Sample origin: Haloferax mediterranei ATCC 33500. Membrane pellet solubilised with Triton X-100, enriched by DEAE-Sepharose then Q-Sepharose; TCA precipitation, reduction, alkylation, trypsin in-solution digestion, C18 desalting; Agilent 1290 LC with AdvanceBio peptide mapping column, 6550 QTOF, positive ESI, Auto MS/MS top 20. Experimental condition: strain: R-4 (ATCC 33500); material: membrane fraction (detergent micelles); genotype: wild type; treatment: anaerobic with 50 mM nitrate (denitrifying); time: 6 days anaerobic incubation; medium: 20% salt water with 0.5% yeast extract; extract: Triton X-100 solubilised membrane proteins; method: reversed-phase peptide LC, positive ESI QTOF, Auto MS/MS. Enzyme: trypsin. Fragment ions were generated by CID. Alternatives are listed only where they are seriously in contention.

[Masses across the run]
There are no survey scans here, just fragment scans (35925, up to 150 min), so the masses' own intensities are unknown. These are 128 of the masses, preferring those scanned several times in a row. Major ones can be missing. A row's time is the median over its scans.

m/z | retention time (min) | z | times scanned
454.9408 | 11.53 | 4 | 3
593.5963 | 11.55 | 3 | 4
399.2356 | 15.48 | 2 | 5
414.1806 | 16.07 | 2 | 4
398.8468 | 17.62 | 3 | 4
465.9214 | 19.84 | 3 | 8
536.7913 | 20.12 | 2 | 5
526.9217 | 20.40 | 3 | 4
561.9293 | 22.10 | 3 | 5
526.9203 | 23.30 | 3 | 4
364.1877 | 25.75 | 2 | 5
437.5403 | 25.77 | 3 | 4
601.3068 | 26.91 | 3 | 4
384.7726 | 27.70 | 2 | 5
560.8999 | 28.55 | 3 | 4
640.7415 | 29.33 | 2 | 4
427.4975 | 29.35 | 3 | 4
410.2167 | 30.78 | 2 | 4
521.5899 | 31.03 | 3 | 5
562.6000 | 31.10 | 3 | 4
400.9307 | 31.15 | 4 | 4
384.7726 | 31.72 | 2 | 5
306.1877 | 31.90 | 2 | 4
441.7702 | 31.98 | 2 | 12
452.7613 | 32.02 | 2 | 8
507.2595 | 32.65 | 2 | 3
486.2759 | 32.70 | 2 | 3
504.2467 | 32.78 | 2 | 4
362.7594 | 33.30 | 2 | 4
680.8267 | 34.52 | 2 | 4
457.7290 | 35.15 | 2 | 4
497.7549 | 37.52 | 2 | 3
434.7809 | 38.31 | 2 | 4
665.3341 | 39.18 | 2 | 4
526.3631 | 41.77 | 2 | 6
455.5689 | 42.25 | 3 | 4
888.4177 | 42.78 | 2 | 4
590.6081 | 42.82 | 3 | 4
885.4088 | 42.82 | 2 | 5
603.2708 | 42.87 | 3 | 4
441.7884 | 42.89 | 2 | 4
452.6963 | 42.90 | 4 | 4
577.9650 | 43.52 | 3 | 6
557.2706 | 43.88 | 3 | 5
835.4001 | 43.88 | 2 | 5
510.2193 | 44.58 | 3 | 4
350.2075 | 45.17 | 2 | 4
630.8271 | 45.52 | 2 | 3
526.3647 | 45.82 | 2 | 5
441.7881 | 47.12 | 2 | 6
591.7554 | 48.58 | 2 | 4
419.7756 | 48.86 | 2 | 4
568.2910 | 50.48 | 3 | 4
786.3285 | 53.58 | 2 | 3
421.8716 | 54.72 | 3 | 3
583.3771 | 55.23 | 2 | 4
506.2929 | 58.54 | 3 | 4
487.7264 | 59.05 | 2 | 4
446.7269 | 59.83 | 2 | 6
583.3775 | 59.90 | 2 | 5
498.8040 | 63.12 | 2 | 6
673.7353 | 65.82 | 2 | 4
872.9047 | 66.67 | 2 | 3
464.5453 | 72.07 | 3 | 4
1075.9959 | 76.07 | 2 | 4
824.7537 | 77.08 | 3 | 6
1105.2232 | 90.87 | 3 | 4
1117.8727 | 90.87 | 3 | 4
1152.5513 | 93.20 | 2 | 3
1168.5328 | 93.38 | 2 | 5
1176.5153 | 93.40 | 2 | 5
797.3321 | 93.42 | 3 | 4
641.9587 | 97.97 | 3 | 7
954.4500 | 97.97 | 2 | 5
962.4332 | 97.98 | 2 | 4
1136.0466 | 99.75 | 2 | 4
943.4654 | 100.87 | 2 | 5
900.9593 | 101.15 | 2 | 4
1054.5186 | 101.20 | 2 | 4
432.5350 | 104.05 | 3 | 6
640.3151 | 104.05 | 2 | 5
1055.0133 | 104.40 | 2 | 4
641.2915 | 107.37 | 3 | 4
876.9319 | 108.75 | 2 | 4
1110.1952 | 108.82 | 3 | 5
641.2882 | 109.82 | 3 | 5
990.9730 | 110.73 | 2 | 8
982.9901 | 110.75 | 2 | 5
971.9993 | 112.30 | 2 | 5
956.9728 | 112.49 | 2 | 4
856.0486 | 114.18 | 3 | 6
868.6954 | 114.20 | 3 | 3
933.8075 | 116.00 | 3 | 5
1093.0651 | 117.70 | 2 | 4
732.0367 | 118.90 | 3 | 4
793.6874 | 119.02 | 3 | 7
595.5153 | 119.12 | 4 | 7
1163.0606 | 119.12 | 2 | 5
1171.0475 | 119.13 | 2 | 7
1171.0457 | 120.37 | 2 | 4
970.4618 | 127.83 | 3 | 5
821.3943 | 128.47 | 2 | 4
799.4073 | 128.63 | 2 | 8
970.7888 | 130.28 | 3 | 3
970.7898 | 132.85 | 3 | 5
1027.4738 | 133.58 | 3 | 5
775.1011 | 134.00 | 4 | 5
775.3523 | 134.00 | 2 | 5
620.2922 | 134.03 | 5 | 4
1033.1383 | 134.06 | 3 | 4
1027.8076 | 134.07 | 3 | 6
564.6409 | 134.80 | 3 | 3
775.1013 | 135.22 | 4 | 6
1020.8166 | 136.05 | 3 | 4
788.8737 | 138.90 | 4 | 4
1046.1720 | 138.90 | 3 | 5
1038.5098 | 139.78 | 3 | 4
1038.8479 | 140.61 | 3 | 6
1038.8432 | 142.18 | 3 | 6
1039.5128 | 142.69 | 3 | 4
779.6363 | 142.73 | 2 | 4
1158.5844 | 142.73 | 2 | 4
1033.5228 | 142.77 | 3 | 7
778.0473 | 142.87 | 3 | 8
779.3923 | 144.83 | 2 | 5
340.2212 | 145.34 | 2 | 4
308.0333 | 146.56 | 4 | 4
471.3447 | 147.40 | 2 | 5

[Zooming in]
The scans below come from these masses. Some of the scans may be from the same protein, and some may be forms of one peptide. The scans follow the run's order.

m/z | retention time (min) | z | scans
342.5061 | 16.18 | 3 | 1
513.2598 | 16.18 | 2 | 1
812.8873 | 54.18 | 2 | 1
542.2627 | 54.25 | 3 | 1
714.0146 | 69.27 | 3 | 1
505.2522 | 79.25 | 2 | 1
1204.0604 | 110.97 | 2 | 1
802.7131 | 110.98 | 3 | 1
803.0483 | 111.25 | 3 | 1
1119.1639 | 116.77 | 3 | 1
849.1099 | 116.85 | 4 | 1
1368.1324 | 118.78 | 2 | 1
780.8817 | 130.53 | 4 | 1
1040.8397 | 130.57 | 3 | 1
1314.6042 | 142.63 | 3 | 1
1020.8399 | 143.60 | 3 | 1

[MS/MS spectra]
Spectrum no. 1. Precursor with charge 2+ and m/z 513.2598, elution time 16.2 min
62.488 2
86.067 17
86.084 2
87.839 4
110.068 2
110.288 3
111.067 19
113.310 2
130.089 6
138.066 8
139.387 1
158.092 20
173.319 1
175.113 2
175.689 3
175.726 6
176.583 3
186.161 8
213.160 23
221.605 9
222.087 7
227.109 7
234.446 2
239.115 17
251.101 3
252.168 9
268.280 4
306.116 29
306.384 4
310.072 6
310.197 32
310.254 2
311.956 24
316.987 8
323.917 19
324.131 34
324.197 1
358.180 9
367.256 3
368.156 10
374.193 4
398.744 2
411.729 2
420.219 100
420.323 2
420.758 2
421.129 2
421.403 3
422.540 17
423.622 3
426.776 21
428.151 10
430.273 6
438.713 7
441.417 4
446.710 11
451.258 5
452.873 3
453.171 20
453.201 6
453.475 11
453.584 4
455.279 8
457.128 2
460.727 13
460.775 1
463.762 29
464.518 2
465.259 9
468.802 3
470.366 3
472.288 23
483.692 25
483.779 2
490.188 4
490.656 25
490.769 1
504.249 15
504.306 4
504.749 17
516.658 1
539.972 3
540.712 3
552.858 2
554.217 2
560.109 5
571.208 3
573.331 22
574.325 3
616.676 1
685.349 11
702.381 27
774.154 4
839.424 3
Proposed sequence: DAHETPLSR
Certainty: 0.90
From: Transcription antitermination protein (HFX_0025, I3R0K9)
Assignments: y4 (472.288), y5 (573.331), y6 (702.381), y7 (839.424), y7++ (420.219), b3 (324.131), b4 (453.171), b5 (554.217), y1-NH3 (158.092), y6-NH3 (685.349), b3-H2O (306.116), precursor-H2O++ (504.249), precursor-NH3++ (504.749), internal HET (368.156)

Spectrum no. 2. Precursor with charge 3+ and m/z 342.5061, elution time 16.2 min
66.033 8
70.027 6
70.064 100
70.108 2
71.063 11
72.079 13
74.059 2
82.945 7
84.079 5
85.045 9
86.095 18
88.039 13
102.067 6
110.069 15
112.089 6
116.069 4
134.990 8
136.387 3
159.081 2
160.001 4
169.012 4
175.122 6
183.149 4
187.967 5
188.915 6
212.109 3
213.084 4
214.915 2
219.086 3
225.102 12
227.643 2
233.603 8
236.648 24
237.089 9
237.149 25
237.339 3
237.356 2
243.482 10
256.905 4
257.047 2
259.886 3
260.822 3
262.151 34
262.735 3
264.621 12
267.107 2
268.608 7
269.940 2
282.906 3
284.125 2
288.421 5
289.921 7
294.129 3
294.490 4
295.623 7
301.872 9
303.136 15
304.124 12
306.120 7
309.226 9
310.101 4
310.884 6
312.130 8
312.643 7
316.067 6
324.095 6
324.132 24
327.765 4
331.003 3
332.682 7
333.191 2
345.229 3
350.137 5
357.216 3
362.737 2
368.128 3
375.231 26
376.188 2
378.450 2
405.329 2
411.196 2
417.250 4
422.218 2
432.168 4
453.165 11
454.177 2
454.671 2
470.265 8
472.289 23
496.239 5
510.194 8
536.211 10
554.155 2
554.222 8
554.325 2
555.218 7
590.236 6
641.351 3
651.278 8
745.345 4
Same neutral mass as scan 1, in a different charge state and at about the same time. Recurring here: scan 1's b3, b4, b5 and y4.
Proposed sequence: DAHETPLSR
Certainty: 0.99
From: Transcription antitermination protein (HFX_0025, I3R0K9)
Assignments: y1 (175.122), y2 (262.151), y3 (375.231), y4 (472.289), y4++ (236.648), b3 (324.132), b4 (453.165), b5 (554.222), b6 (651.278), y4-H2O++ (227.643), b3-H2O (306.120), b5-H2O (536.211), b5-H2O++ (268.608), a1 (88.039), internal HE (267.107), imm. P (70.064), imm. T (74.059), imm. L/I (86.095), imm. H (110.069), imm. R-NH3 (112.089)

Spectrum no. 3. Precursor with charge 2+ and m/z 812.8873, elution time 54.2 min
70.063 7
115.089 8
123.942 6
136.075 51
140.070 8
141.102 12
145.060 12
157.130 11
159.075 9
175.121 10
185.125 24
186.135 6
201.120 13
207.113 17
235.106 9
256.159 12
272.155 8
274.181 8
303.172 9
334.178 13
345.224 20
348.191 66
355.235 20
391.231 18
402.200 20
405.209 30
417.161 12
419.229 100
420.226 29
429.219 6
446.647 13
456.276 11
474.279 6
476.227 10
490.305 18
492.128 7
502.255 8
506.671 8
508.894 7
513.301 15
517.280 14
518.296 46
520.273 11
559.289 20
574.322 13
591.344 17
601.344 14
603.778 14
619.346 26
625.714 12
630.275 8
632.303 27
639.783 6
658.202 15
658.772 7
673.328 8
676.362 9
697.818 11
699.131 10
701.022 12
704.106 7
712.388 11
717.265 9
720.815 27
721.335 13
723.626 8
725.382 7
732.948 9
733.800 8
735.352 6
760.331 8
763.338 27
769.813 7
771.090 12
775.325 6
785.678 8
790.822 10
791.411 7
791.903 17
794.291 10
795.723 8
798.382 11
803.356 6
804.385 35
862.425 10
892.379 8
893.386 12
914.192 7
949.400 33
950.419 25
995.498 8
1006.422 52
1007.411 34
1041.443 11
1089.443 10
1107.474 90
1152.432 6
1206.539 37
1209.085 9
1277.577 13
Proposed sequence: ALYAVTGGEMDGDAVR
Certainty: 0.99
From: Transcription antitermination protein (HFX_0025, I3R0K9)
Assignments: y1 (175.121), y3 (345.224), y5 (517.280), y6 (632.303), y7 (763.338), y8 (892.379), y9 (949.400), y10 (1006.422), y11 (1107.474), y12 (1206.539), y12++ (603.778), y13 (1277.577), y14++ (720.815), b3 (348.191), b4 (419.229), b5 (518.296), b6 (619.346), b7 (676.362), b9 (862.425), a4 (391.231), a5 (490.305), internal TG (159.075), internal YA-CO (207.113), internal YA (235.106), internal YAV (334.178), imm. Y (136.075)

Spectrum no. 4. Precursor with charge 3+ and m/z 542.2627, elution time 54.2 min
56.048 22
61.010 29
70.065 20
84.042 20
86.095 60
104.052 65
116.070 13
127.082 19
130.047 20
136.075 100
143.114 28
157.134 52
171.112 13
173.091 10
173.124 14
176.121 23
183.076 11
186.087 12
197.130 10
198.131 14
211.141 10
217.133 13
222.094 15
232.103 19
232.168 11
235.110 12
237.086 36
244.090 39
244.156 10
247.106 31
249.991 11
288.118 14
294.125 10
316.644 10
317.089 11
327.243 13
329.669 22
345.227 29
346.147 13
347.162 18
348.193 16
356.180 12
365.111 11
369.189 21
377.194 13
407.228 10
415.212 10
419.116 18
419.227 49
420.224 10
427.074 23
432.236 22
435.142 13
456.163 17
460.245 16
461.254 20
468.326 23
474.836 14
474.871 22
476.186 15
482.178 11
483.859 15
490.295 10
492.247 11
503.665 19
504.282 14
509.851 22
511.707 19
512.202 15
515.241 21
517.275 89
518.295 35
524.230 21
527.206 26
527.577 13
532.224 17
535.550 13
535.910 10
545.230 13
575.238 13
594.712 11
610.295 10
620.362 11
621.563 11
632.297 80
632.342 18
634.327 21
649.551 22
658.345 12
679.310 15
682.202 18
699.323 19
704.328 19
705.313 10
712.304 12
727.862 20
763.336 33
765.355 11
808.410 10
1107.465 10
The same neutral mass as scan 3, at another charge and at about the same time. The peaks in common include scan 3's b3, b4, b5, y3, y5, y6, y7 and y11.
Proposed sequence: ALYAVTGGEMDGDAVR
Certainty: 0.99
From: Transcription antitermination protein (HFX_0025, I3R0K9)
Assignments: y3 (345.227), y4 (460.245), y5 (517.275), y6 (632.297), y7 (763.336), y11 (1107.465), b3 (348.193), b4 (419.227), b5 (518.295), y11-H2O++ (545.230), y14-NH3++ (712.304), b7-H2O (658.345), a2 (157.134), internal GGE (244.090), imm. L/I (86.095), imm. M (104.052), imm. Y (136.075)

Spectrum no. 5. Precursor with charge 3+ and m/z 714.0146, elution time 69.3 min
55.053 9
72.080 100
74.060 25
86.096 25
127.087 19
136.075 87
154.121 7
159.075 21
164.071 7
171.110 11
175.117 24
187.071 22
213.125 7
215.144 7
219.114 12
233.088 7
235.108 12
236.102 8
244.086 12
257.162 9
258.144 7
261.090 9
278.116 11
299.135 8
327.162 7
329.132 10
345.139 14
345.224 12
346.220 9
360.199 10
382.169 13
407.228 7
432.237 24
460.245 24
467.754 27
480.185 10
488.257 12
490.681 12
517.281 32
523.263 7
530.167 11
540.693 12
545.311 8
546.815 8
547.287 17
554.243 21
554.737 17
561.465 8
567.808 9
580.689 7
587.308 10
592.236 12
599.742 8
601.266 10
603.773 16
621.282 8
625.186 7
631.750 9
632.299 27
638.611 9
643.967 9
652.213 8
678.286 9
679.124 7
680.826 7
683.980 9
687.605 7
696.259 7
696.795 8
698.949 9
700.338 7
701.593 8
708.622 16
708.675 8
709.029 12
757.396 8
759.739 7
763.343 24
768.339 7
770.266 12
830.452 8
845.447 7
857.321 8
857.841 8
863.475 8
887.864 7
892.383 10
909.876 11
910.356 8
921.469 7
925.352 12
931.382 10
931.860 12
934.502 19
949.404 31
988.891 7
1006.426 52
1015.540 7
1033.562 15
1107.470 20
Relative to scan 4, this peptide measures about 515.26 Da heavier. The peaks in common include that scan's y3, y4, y5, y6, y7 and y11. Shifted by that mass: that scan's b4 to 934.502 (b9 here), b5 to 1033.562 (b10 here).
Proposed sequence: LGSSK(carb)ALYAVTGGEMDGDAVR
Certainty: 0.75
From: Transcription antitermination protein (HFX_0025, I3R0K9), if the peptide is right
Assignments: y1 (175.117), y3 (345.224), y4 (460.245), y5 (517.281), y6 (632.299), y7 (763.343), y7++ (382.169), y8 (892.383), y9 (949.404), y10 (1006.426), y11 (1107.470), y11++ (554.243), y12++ (603.773), b2 (171.110), b3 (258.144), b6 (587.308), b8 (863.475), b8++ (432.237), b9 (934.502), b9++ (467.754), b10 (1033.562), b11++ (567.808), y2-NH3 (257.162), y9-H2O (931.382), b4-H2O (327.162), b8-H2O (845.447), b10-H2O (1015.540), internal TG (159.075), internal GE (187.071), internal YA (235.108), internal EM (261.090), internal TGGE (345.139), imm. V (72.080), imm. T (74.060), imm. L/I (86.096), imm. Y (136.075)

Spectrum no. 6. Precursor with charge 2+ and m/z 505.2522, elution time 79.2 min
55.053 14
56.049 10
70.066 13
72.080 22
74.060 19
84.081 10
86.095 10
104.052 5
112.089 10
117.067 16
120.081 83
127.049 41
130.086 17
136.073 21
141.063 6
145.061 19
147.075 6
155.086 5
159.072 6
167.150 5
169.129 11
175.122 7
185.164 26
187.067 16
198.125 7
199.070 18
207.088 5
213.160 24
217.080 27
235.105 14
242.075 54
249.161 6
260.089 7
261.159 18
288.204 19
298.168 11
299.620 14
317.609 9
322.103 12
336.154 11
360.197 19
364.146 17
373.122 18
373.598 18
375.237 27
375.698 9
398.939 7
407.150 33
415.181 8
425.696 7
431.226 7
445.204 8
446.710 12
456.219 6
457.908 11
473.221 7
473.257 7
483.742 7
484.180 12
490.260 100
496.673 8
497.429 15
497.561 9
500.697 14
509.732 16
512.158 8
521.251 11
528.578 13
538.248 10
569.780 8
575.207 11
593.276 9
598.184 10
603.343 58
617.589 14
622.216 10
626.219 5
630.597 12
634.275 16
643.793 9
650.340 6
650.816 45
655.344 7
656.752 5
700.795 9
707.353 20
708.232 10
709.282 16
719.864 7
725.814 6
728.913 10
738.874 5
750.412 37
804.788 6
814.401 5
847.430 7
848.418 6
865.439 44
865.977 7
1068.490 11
Proposed sequence: (carb)-TDFLDSLR
Certainty: 0.90
From: Transcription antitermination protein (HFX_0025, I3R0K9)
Assignments: y1 (175.122), y2 (288.204), y3 (375.237), y4 (490.260), y5 (603.343), y6 (750.412), y7 (865.439), b1 (145.061), b2 (260.089), b3 (407.150), y7-H2O (847.430), y7-NH3 (848.418), b2-H2O (242.075), a1 (117.067), imm. T (74.060), imm. L/I (86.095), imm. F (120.081)

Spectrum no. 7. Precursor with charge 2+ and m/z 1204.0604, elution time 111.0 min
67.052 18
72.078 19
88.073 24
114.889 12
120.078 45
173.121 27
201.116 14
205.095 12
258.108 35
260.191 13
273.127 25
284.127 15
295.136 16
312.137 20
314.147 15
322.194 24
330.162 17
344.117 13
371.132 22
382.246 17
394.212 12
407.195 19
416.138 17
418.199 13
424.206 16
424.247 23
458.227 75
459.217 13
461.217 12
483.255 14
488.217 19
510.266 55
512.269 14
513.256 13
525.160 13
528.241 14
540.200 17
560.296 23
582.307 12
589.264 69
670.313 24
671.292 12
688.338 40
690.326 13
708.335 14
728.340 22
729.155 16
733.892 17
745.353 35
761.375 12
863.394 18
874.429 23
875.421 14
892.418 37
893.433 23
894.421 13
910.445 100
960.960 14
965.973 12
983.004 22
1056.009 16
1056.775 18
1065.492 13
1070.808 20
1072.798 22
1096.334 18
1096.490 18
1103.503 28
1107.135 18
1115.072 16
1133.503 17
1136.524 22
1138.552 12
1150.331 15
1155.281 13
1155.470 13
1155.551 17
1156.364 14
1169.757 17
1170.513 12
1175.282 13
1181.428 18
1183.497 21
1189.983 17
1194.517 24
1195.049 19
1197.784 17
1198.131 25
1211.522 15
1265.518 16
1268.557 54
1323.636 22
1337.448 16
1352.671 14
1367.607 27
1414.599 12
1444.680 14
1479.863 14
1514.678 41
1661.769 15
Proposed sequence: TVEQMVGFFVGDADPMTASTFR isolated at M+1
Certainty: 0.99
From: Transcription antitermination protein (HFX_0025, I3R0K9)
Assignments: y4 (510.266), y8 (910.445), y10 (1096.490), y11 (1211.522), y12 (1268.557), y13 (1367.607), y14 (1514.678), y15 (1661.769), y20++ (1103.503), b3 (330.162), b4 (458.227), b5 (589.264), b6 (688.338), b7 (745.353), b8 (892.418), b10 (1138.552), y8-NH3 (893.433), y11-NH3 (1194.517), b6-H2O (670.313), b7-NH3 (728.340), b8-H2O (874.429), precursor-NH3++ (1195.049), internal FFV (394.212), internal VEQM (488.217), imm. V (72.078), imm. F (120.078)

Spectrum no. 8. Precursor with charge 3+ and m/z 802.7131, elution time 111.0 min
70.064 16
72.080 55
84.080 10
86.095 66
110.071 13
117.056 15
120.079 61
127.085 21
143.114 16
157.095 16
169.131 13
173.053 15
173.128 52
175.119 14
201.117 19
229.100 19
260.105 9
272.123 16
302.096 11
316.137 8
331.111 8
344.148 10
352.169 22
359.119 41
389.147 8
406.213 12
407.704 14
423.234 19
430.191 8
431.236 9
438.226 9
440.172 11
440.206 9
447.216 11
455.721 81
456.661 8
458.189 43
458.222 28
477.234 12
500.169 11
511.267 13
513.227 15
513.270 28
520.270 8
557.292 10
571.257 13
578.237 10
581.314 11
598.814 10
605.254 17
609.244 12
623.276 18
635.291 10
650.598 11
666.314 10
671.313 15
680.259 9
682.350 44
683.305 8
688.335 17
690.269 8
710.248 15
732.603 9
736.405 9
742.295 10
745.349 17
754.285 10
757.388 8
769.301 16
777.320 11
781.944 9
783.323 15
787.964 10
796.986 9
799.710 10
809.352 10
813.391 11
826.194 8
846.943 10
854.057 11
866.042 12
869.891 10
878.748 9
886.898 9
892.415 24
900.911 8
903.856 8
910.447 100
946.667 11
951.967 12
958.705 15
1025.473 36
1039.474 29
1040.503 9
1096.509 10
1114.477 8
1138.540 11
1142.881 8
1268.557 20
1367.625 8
Proposed sequence: TVEQMVGFFVGDADPMTASTFR
Certainty: 0.99
From: Transcription antitermination protein (HFX_0025, I3R0K9)
Assignments: y1 (175.119), y3 (423.234), y5 (581.314), y6 (682.350), y7 (813.391), y8 (910.447), y8++ (455.721), y9 (1025.473), y10 (1096.509), y12 (1268.557), y13 (1367.625), b4 (458.222), b6 (688.335), b7 (745.349), b8 (892.415), b9 (1039.474), b10 (1138.540), y3-NH3 (406.213), y8-NH3++ (447.216), y17-NH3++ (900.911), b4-H2O (440.206), b5-H2O (571.257), b6-NH3 (671.313), a2 (173.128), internal VG (157.095), internal GD (173.053), internal PM (229.100), internal QM (260.105), internal VGD (272.123), internal DAD (302.096), internal GDAD (359.119), internal EQM (389.147), imm. P (70.064), imm. V (72.080), imm. F (120.079)

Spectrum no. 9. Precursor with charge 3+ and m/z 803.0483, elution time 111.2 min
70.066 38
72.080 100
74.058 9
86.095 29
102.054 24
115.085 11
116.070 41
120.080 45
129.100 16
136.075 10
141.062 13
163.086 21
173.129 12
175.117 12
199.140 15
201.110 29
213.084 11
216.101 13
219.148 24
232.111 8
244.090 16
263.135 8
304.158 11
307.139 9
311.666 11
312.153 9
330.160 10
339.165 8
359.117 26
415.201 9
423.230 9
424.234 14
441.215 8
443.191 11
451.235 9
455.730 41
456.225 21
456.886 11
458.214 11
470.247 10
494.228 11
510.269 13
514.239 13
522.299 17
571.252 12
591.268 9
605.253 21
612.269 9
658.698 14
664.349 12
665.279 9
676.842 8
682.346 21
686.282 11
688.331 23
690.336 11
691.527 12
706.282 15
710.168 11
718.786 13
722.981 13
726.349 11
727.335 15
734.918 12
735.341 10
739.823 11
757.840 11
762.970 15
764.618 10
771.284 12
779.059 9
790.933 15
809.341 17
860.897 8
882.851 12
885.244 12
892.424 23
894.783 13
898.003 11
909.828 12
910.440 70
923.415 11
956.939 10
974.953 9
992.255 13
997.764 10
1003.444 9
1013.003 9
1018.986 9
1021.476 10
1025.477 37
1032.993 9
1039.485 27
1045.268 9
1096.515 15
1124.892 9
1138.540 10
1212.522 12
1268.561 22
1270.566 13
Proposed sequence: TVEQMVGFFVGDADPMTASTFR isolated at M+1
Certainty: 0.99
From: Transcription antitermination protein (HFX_0025, I3R0K9)
Assignments: y1 (175.117), y3 (423.230), y4 (510.269), y6 (682.346), y8 (910.440), y8++ (455.730), y9 (1025.477), y10 (1096.515), y12 (1268.561), y14++ (757.840), y18++ (974.953), b3 (330.160), b6 (688.331), b8 (892.424), b9 (1039.485), b10 (1138.540), y6-H2O (664.349), b3-H2O (312.153), b5-H2O (571.252), b7-H2O (727.335), b9-H2O (1021.476), a2 (173.129), internal GDA (244.090), internal GDAD (359.117), internal VGFF (451.235), imm. P (70.066), imm. V (72.080), imm. E (102.054), imm. F (120.080)

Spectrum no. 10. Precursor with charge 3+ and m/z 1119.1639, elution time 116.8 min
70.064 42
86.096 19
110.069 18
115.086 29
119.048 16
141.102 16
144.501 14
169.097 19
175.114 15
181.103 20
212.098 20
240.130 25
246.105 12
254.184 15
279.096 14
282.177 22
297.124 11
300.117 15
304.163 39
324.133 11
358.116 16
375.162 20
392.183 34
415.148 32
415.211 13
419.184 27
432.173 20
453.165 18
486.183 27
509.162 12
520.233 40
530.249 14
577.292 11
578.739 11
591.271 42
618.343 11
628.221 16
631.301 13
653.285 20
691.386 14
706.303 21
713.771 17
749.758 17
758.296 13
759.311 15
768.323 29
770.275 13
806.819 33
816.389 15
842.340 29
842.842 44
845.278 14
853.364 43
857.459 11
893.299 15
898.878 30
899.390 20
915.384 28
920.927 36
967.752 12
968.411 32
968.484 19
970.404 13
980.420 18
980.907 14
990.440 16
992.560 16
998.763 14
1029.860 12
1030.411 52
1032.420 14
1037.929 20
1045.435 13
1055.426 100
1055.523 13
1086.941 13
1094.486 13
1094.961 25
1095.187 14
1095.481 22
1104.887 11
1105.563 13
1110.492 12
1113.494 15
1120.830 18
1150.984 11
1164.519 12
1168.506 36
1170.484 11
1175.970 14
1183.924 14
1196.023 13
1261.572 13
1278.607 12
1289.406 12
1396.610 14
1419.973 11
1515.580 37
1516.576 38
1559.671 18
Proposed sequence: DHAETVDFDPDSDAPAIYDLLSDFDATDER
Certainty: 0.90
From: Transcription antitermination protein (HFX_0025, I3R0K9)
Assignments: y2 (304.163), y3 (419.184), y4 (520.233), y5 (591.271), y6 (706.303), y7 (853.364), y8 (968.411), y9 (1055.426), y10 (1168.506), y12 (1396.610), y13 (1559.671), y16++ (920.927), b3 (324.133), b4 (453.165), b6 (653.285), b7 (768.323), b8 (915.384), b9 (1030.411), b14 (1515.580), b14++ (758.296), b15++ (806.819), b16++ (842.340), b17++ (898.878), b18++ (980.420), b19++ (1037.929), b20++ (1094.486), b13-H2O++ (713.771), precursor-NH3+++ (1113.494), internal AP-CO (141.102), internal AP (169.097), internal YD (279.096), internal PDS (300.117), internal IYD (392.183), internal DPDS (415.148), internal PDSDA (486.183), imm. P (70.064), imm. L/I (86.096), imm. H (110.069), b16++ 13C (842.842), b14 13C (1516.576)

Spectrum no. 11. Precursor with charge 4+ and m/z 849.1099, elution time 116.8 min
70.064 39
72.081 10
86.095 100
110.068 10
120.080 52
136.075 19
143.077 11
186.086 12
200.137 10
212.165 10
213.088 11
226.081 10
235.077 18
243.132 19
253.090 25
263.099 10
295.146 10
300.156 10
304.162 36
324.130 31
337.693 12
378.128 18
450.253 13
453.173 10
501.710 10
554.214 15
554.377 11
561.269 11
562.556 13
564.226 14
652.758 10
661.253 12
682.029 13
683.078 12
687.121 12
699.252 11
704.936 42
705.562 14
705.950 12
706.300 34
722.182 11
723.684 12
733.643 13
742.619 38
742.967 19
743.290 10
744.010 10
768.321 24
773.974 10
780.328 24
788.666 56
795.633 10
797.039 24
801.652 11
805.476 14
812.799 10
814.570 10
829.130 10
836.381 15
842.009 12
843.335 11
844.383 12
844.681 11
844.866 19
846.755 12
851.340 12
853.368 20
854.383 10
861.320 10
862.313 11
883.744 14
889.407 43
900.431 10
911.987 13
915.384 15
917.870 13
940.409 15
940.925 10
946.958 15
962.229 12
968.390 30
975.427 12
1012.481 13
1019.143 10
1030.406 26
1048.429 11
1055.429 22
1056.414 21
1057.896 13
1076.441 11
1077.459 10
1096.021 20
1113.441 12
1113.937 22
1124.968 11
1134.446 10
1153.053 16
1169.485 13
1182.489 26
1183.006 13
Proposed sequence: no peptide assigned

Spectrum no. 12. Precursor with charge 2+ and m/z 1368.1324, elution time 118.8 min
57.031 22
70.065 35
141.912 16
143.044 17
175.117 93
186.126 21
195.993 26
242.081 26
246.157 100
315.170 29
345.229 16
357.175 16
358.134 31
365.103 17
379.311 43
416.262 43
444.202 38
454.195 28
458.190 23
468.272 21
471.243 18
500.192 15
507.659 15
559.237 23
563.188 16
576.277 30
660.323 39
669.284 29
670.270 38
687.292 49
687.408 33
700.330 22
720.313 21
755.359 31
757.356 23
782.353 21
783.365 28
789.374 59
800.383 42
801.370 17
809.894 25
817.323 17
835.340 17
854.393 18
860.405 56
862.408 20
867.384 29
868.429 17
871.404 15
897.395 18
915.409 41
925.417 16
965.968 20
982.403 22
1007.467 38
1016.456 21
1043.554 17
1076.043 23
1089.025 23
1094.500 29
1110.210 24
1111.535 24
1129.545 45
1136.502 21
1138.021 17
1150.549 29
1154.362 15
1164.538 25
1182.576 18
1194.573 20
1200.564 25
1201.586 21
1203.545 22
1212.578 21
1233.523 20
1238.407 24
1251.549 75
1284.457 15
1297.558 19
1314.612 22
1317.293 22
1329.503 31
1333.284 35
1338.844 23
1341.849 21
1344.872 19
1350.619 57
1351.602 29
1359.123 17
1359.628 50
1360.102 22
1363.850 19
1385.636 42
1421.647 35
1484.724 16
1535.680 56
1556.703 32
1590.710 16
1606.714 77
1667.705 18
Proposed sequence: TDLNDQLDTLANAVDEFAEDEAVAR
Certainty: 0.99
From: Transcription antitermination protein (HFX_0025, I3R0K9)
Assignments: y1 (175.117), y2 (246.157), y3 (345.229), y4 (416.262), y6 (660.323), y7 (789.374), y8 (860.405), y9 (1007.467), y10 (1136.502), y11 (1251.549), y12 (1350.619), y13 (1421.647), y14 (1535.680), y15 (1606.714), y20++ (1089.025), y22++ (1203.545), b4 (444.202), b5 (559.237), b6 (687.292), b7 (800.383), b8 (915.409), b9 (1016.456), b10 (1129.545), b11 (1200.564), b12 (1314.612), b13 (1385.636), b14 (1484.724), y11-H2O (1233.523), y21-NH3++ (1138.021), y22-H2O++ (1194.573), b6-H2O (669.284), b6-NH3 (670.270), b7-H2O (782.353), b7-NH3 (783.365), b8-H2O (897.395), b10-H2O (1111.535), b11-H2O (1182.576), precursor-H2O++ (1359.123), precursor-NH3++ (1359.628), internal DQL (357.175), internal NDQ (358.134), internal DLND (458.190)

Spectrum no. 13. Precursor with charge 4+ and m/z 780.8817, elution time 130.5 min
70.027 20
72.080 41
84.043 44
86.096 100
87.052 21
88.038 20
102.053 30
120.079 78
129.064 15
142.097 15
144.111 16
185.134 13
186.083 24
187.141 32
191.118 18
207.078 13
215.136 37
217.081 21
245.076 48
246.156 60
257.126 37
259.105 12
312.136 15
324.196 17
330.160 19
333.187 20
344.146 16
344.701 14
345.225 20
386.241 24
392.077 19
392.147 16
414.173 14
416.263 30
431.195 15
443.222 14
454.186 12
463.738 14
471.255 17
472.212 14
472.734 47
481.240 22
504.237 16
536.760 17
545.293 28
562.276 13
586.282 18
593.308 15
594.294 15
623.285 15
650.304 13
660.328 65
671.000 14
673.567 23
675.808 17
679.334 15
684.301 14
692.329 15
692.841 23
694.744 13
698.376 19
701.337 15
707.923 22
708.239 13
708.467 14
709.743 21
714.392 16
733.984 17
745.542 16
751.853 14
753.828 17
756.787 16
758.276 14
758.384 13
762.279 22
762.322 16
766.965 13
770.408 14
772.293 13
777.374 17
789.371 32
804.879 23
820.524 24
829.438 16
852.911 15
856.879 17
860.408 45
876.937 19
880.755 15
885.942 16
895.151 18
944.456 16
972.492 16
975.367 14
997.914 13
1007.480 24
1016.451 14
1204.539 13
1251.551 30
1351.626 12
Compared with scan 12, this peptide measures about 385.25 Da heavier. The peaks in common include that scan's y2, y3, y4, y6, y7, y8, y9 and y11. Moved by the same mass: scan 12's b4 to 829.438 (b7 here).
Proposed sequence: TLK(carb)TDLNDQLDTLANAVDEFAEDEAVAR
Certainty: 0.60
Close rivals: (carb)-TLKTDLNDQLDTLANAVDEFAEDEAVAR (0.25)
From: Transcription antitermination protein (HFX_0025, I3R0K9)
Assignments (top candidate): y2 (246.156), y3 (345.225), y4 (416.263), y6 (660.328), y7 (789.371), y8 (860.408), y9 (1007.480), y9++ (504.237), y11 (1251.551), y12++ (675.808), b2 (215.136), b3 (386.241), b7 (829.438), b8 (944.456), b8++ (472.734), b9++ (536.760), b10++ (593.308), b12++ (701.337), b16++ (885.942), b6-NH3 (698.376), b8-H2O++ (463.738), b12-H2O++ (692.329), b12-NH3++ (692.841), b16-H2O++ (876.937), a2 (187.141), internal TD (217.081), internal DE (245.076), internal VDE (344.146), imm. V (72.080), imm. E-H2O (84.043), imm. L/I (86.096), imm. D (88.038), imm. E (102.053), imm. F (120.079)

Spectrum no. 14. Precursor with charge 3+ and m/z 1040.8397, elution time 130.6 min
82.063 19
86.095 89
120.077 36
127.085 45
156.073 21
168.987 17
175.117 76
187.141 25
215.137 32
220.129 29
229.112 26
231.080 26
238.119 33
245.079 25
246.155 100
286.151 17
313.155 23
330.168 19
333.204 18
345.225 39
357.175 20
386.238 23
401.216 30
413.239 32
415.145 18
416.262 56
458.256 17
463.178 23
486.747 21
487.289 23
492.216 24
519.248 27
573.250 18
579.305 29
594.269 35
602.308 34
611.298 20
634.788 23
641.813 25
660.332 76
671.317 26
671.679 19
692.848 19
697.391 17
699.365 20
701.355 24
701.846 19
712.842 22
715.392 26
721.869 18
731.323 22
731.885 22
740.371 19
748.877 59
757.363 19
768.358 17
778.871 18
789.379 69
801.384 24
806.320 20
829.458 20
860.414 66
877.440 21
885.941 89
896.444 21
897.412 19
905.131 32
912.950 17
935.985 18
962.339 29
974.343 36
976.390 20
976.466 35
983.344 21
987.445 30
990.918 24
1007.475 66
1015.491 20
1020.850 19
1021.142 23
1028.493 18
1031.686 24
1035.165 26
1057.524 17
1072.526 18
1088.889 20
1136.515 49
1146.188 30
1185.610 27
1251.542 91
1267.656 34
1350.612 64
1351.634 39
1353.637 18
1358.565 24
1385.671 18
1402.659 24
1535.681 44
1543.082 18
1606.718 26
Relative to scan 12, the neutral mass is about 385.25 Da heavier. Shared peaks include scan 12's y7, y8, y9, y10, y11, y12, y14 and y15. Moved by the same mass: that scan's b6 to 1072.526 (b9 here), b7 to 1185.610 (b10 here).
Proposed sequence: TLK(carb)TDLNDQLDTLANAVDEFAEDEAVAR
Certainty: 0.90
From: Transcription antitermination protein (HFX_0025, I3R0K9)
Assignments: y1 (175.117), y2 (246.155), y3 (345.225), y4 (416.262), y6 (660.332), y7 (789.379), y8 (860.414), y9 (1007.475), y10 (1136.515), y11 (1251.542), y12 (1350.612), y14 (1535.681), y14++ (768.358), y15 (1606.718), b2 (215.137), b3 (386.238), b4 (487.289), b5 (602.308), b6 (715.392), b9 (1072.526), b10 (1185.610), b12++ (701.355), b16++ (885.941), b19++ (1057.524), b6-H2O (697.391), b11-H2O++ (641.813), b13-H2O++ (748.877), b16-NH3++ (877.440), a2 (187.141), precursor-NH3+++ (1035.165), internal TDL (330.168), internal DQL (357.175), internal DEFA (463.178), imm. L/I (86.095)

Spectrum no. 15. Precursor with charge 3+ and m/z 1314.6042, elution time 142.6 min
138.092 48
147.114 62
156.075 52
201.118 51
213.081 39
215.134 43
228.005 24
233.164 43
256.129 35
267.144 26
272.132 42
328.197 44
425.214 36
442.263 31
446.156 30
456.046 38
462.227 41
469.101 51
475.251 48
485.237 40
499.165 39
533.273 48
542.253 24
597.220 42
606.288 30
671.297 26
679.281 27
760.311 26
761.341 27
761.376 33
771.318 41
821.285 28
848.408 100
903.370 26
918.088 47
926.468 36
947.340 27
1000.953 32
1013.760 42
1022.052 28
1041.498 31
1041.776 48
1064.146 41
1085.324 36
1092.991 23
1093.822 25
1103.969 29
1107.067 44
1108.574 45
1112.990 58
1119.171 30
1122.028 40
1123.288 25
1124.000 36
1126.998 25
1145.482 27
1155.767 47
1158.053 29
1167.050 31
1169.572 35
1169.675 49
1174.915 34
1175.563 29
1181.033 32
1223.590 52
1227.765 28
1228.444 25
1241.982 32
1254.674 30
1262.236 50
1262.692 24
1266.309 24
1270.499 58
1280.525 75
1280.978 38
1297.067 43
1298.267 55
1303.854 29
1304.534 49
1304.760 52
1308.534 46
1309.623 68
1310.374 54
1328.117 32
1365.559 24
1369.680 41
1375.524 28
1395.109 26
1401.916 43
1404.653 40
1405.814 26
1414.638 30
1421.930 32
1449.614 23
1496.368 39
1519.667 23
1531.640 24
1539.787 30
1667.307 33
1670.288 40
Proposed sequence: AAAAAEADAAIDLFDSWAADESNDEVVDLFSDLADTAR
Certainty: 0.90
From: Transcription antitermination protein (HFX_0025, I3R0K9)
Assignments: y4 (462.227), y5 (533.273), y7 (761.376), y8 (848.408), y10 (1108.574), y11 (1223.590), y21++ (1126.998), b6 (485.237), b8 (671.297), b11 (926.468), b12 (1041.498), b4-H2O (267.144)

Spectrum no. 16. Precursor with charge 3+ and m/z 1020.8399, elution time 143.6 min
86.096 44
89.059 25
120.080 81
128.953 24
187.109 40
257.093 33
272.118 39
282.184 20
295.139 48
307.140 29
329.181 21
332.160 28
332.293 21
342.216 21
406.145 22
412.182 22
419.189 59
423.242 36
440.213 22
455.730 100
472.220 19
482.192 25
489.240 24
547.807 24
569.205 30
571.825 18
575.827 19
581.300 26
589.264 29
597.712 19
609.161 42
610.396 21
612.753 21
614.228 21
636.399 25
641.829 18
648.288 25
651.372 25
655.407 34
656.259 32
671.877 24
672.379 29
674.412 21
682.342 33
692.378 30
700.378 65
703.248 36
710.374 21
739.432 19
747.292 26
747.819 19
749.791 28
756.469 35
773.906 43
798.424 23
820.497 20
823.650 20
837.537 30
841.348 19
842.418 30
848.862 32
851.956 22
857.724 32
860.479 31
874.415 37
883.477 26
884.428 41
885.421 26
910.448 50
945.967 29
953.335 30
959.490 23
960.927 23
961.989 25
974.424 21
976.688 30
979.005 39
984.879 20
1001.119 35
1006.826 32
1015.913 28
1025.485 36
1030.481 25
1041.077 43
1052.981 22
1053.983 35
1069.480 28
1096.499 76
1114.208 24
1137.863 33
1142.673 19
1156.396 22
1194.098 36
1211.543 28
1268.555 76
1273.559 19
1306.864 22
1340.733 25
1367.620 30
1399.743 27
Relative to scan 8, the neutral mass is about 654.38 Da heavier. The peaks in common include scan 8's y5, y6, y8, y8++, y9, y10, y12 and y13. Moved by the same mass: scan 8's b7 to 1399.743 (b13 here).
Proposed sequence: ALVSLK(carb)TVEQMVGFFVGDADPMTASTFR
Certainty: 0.75
Close rivals: (carb)-ALVSLKTVEQMVGFFVGDADPMTASTFR (0.10)
From: Transcription antitermination protein (HFX_0025, I3R0K9)
Assignments (top candidate): y3 (423.242), y5 (581.300), y6 (682.342), y8 (910.448), y8++ (455.730), y9 (1025.485), y10 (1096.499), y11 (1211.543), y12 (1268.555), y13 (1367.620), b6 (655.407), b7 (756.469), b12++ (671.877), b13 (1399.743), b13++ (700.378), b14++ (773.906), y19-NH3++ (1030.481), b7-NH3 (739.432), b10-H2O++ (547.807), internal FVGD (419.189), internal PMTAST (589.264), imm. L/I (86.096), imm. F (120.080), b12++ 13C (672.379)

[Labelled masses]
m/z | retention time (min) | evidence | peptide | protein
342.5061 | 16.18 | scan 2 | DAHETPLSR | Transcription antitermination protein (I3R0K9)
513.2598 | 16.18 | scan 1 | DAHETPLSR | Transcription antitermination protein (I3R0K9)
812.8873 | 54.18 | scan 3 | ALYAVTGGEMDGDAVR | Transcription antitermination protein (I3R0K9)
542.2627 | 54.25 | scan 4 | ALYAVTGGEMDGDAVR | Transcription antitermination protein (I3R0K9)
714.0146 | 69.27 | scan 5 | LGSSK(carb)ALYAVTGGEMDGDAVR (uncertain) | Transcription antitermination protein (I3R0K9), if the peptide is right
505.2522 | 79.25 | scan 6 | (carb)-TDFLDSLR | Transcription antitermination protein (I3R0K9)
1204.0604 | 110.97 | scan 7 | TVEQMVGFFVGDADPMTASTFR isolated at M+1 | Transcription antitermination protein (I3R0K9)
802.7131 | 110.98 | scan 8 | TVEQMVGFFVGDADPMTASTFR | Transcription antitermination protein (I3R0K9)
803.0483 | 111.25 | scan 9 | TVEQMVGFFVGDADPMTASTFR isolated at M+1 | Transcription antitermination protein (I3R0K9)
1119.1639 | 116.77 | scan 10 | DHAETVDFDPDSDAPAIYDLLSDFDATDER | Transcription antitermination protein (I3R0K9)
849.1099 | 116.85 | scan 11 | unlabelled | -
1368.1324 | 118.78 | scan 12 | TDLNDQLDTLANAVDEFAEDEAVAR | Transcription antitermination protein (I3R0K9)
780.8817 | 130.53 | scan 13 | TLK(carb)TDLNDQLDTLANAVDEFAEDEAVAR (site uncertain) | Transcription antitermination protein (I3R0K9)
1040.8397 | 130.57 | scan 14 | TLK(carb)TDLNDQLDTLANAVDEFAEDEAVAR | Transcription antitermination protein (I3R0K9)
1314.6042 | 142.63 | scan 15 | AAAAAEADAAIDLFDSWAADESNDEVVDLFSDLADTAR | Transcription antitermination protein (I3R0K9)
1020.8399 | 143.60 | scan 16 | ALVSLK(carb)TVEQMVGFFVGDADPMTASTFR (site uncertain) | Transcription antitermination protein (I3R0K9)

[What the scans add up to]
- Scans 1, 2, 3, 4, 6, 7, 8, 9, 10, 12, 13, 14, 15 and 16: 9 peptides of Transcription antitermination protein (HFX_0025, I3R0K9). These scans cover residues 2-18, 24-107 and 115-170 of its 199 residues. Scan 5 may belong here too.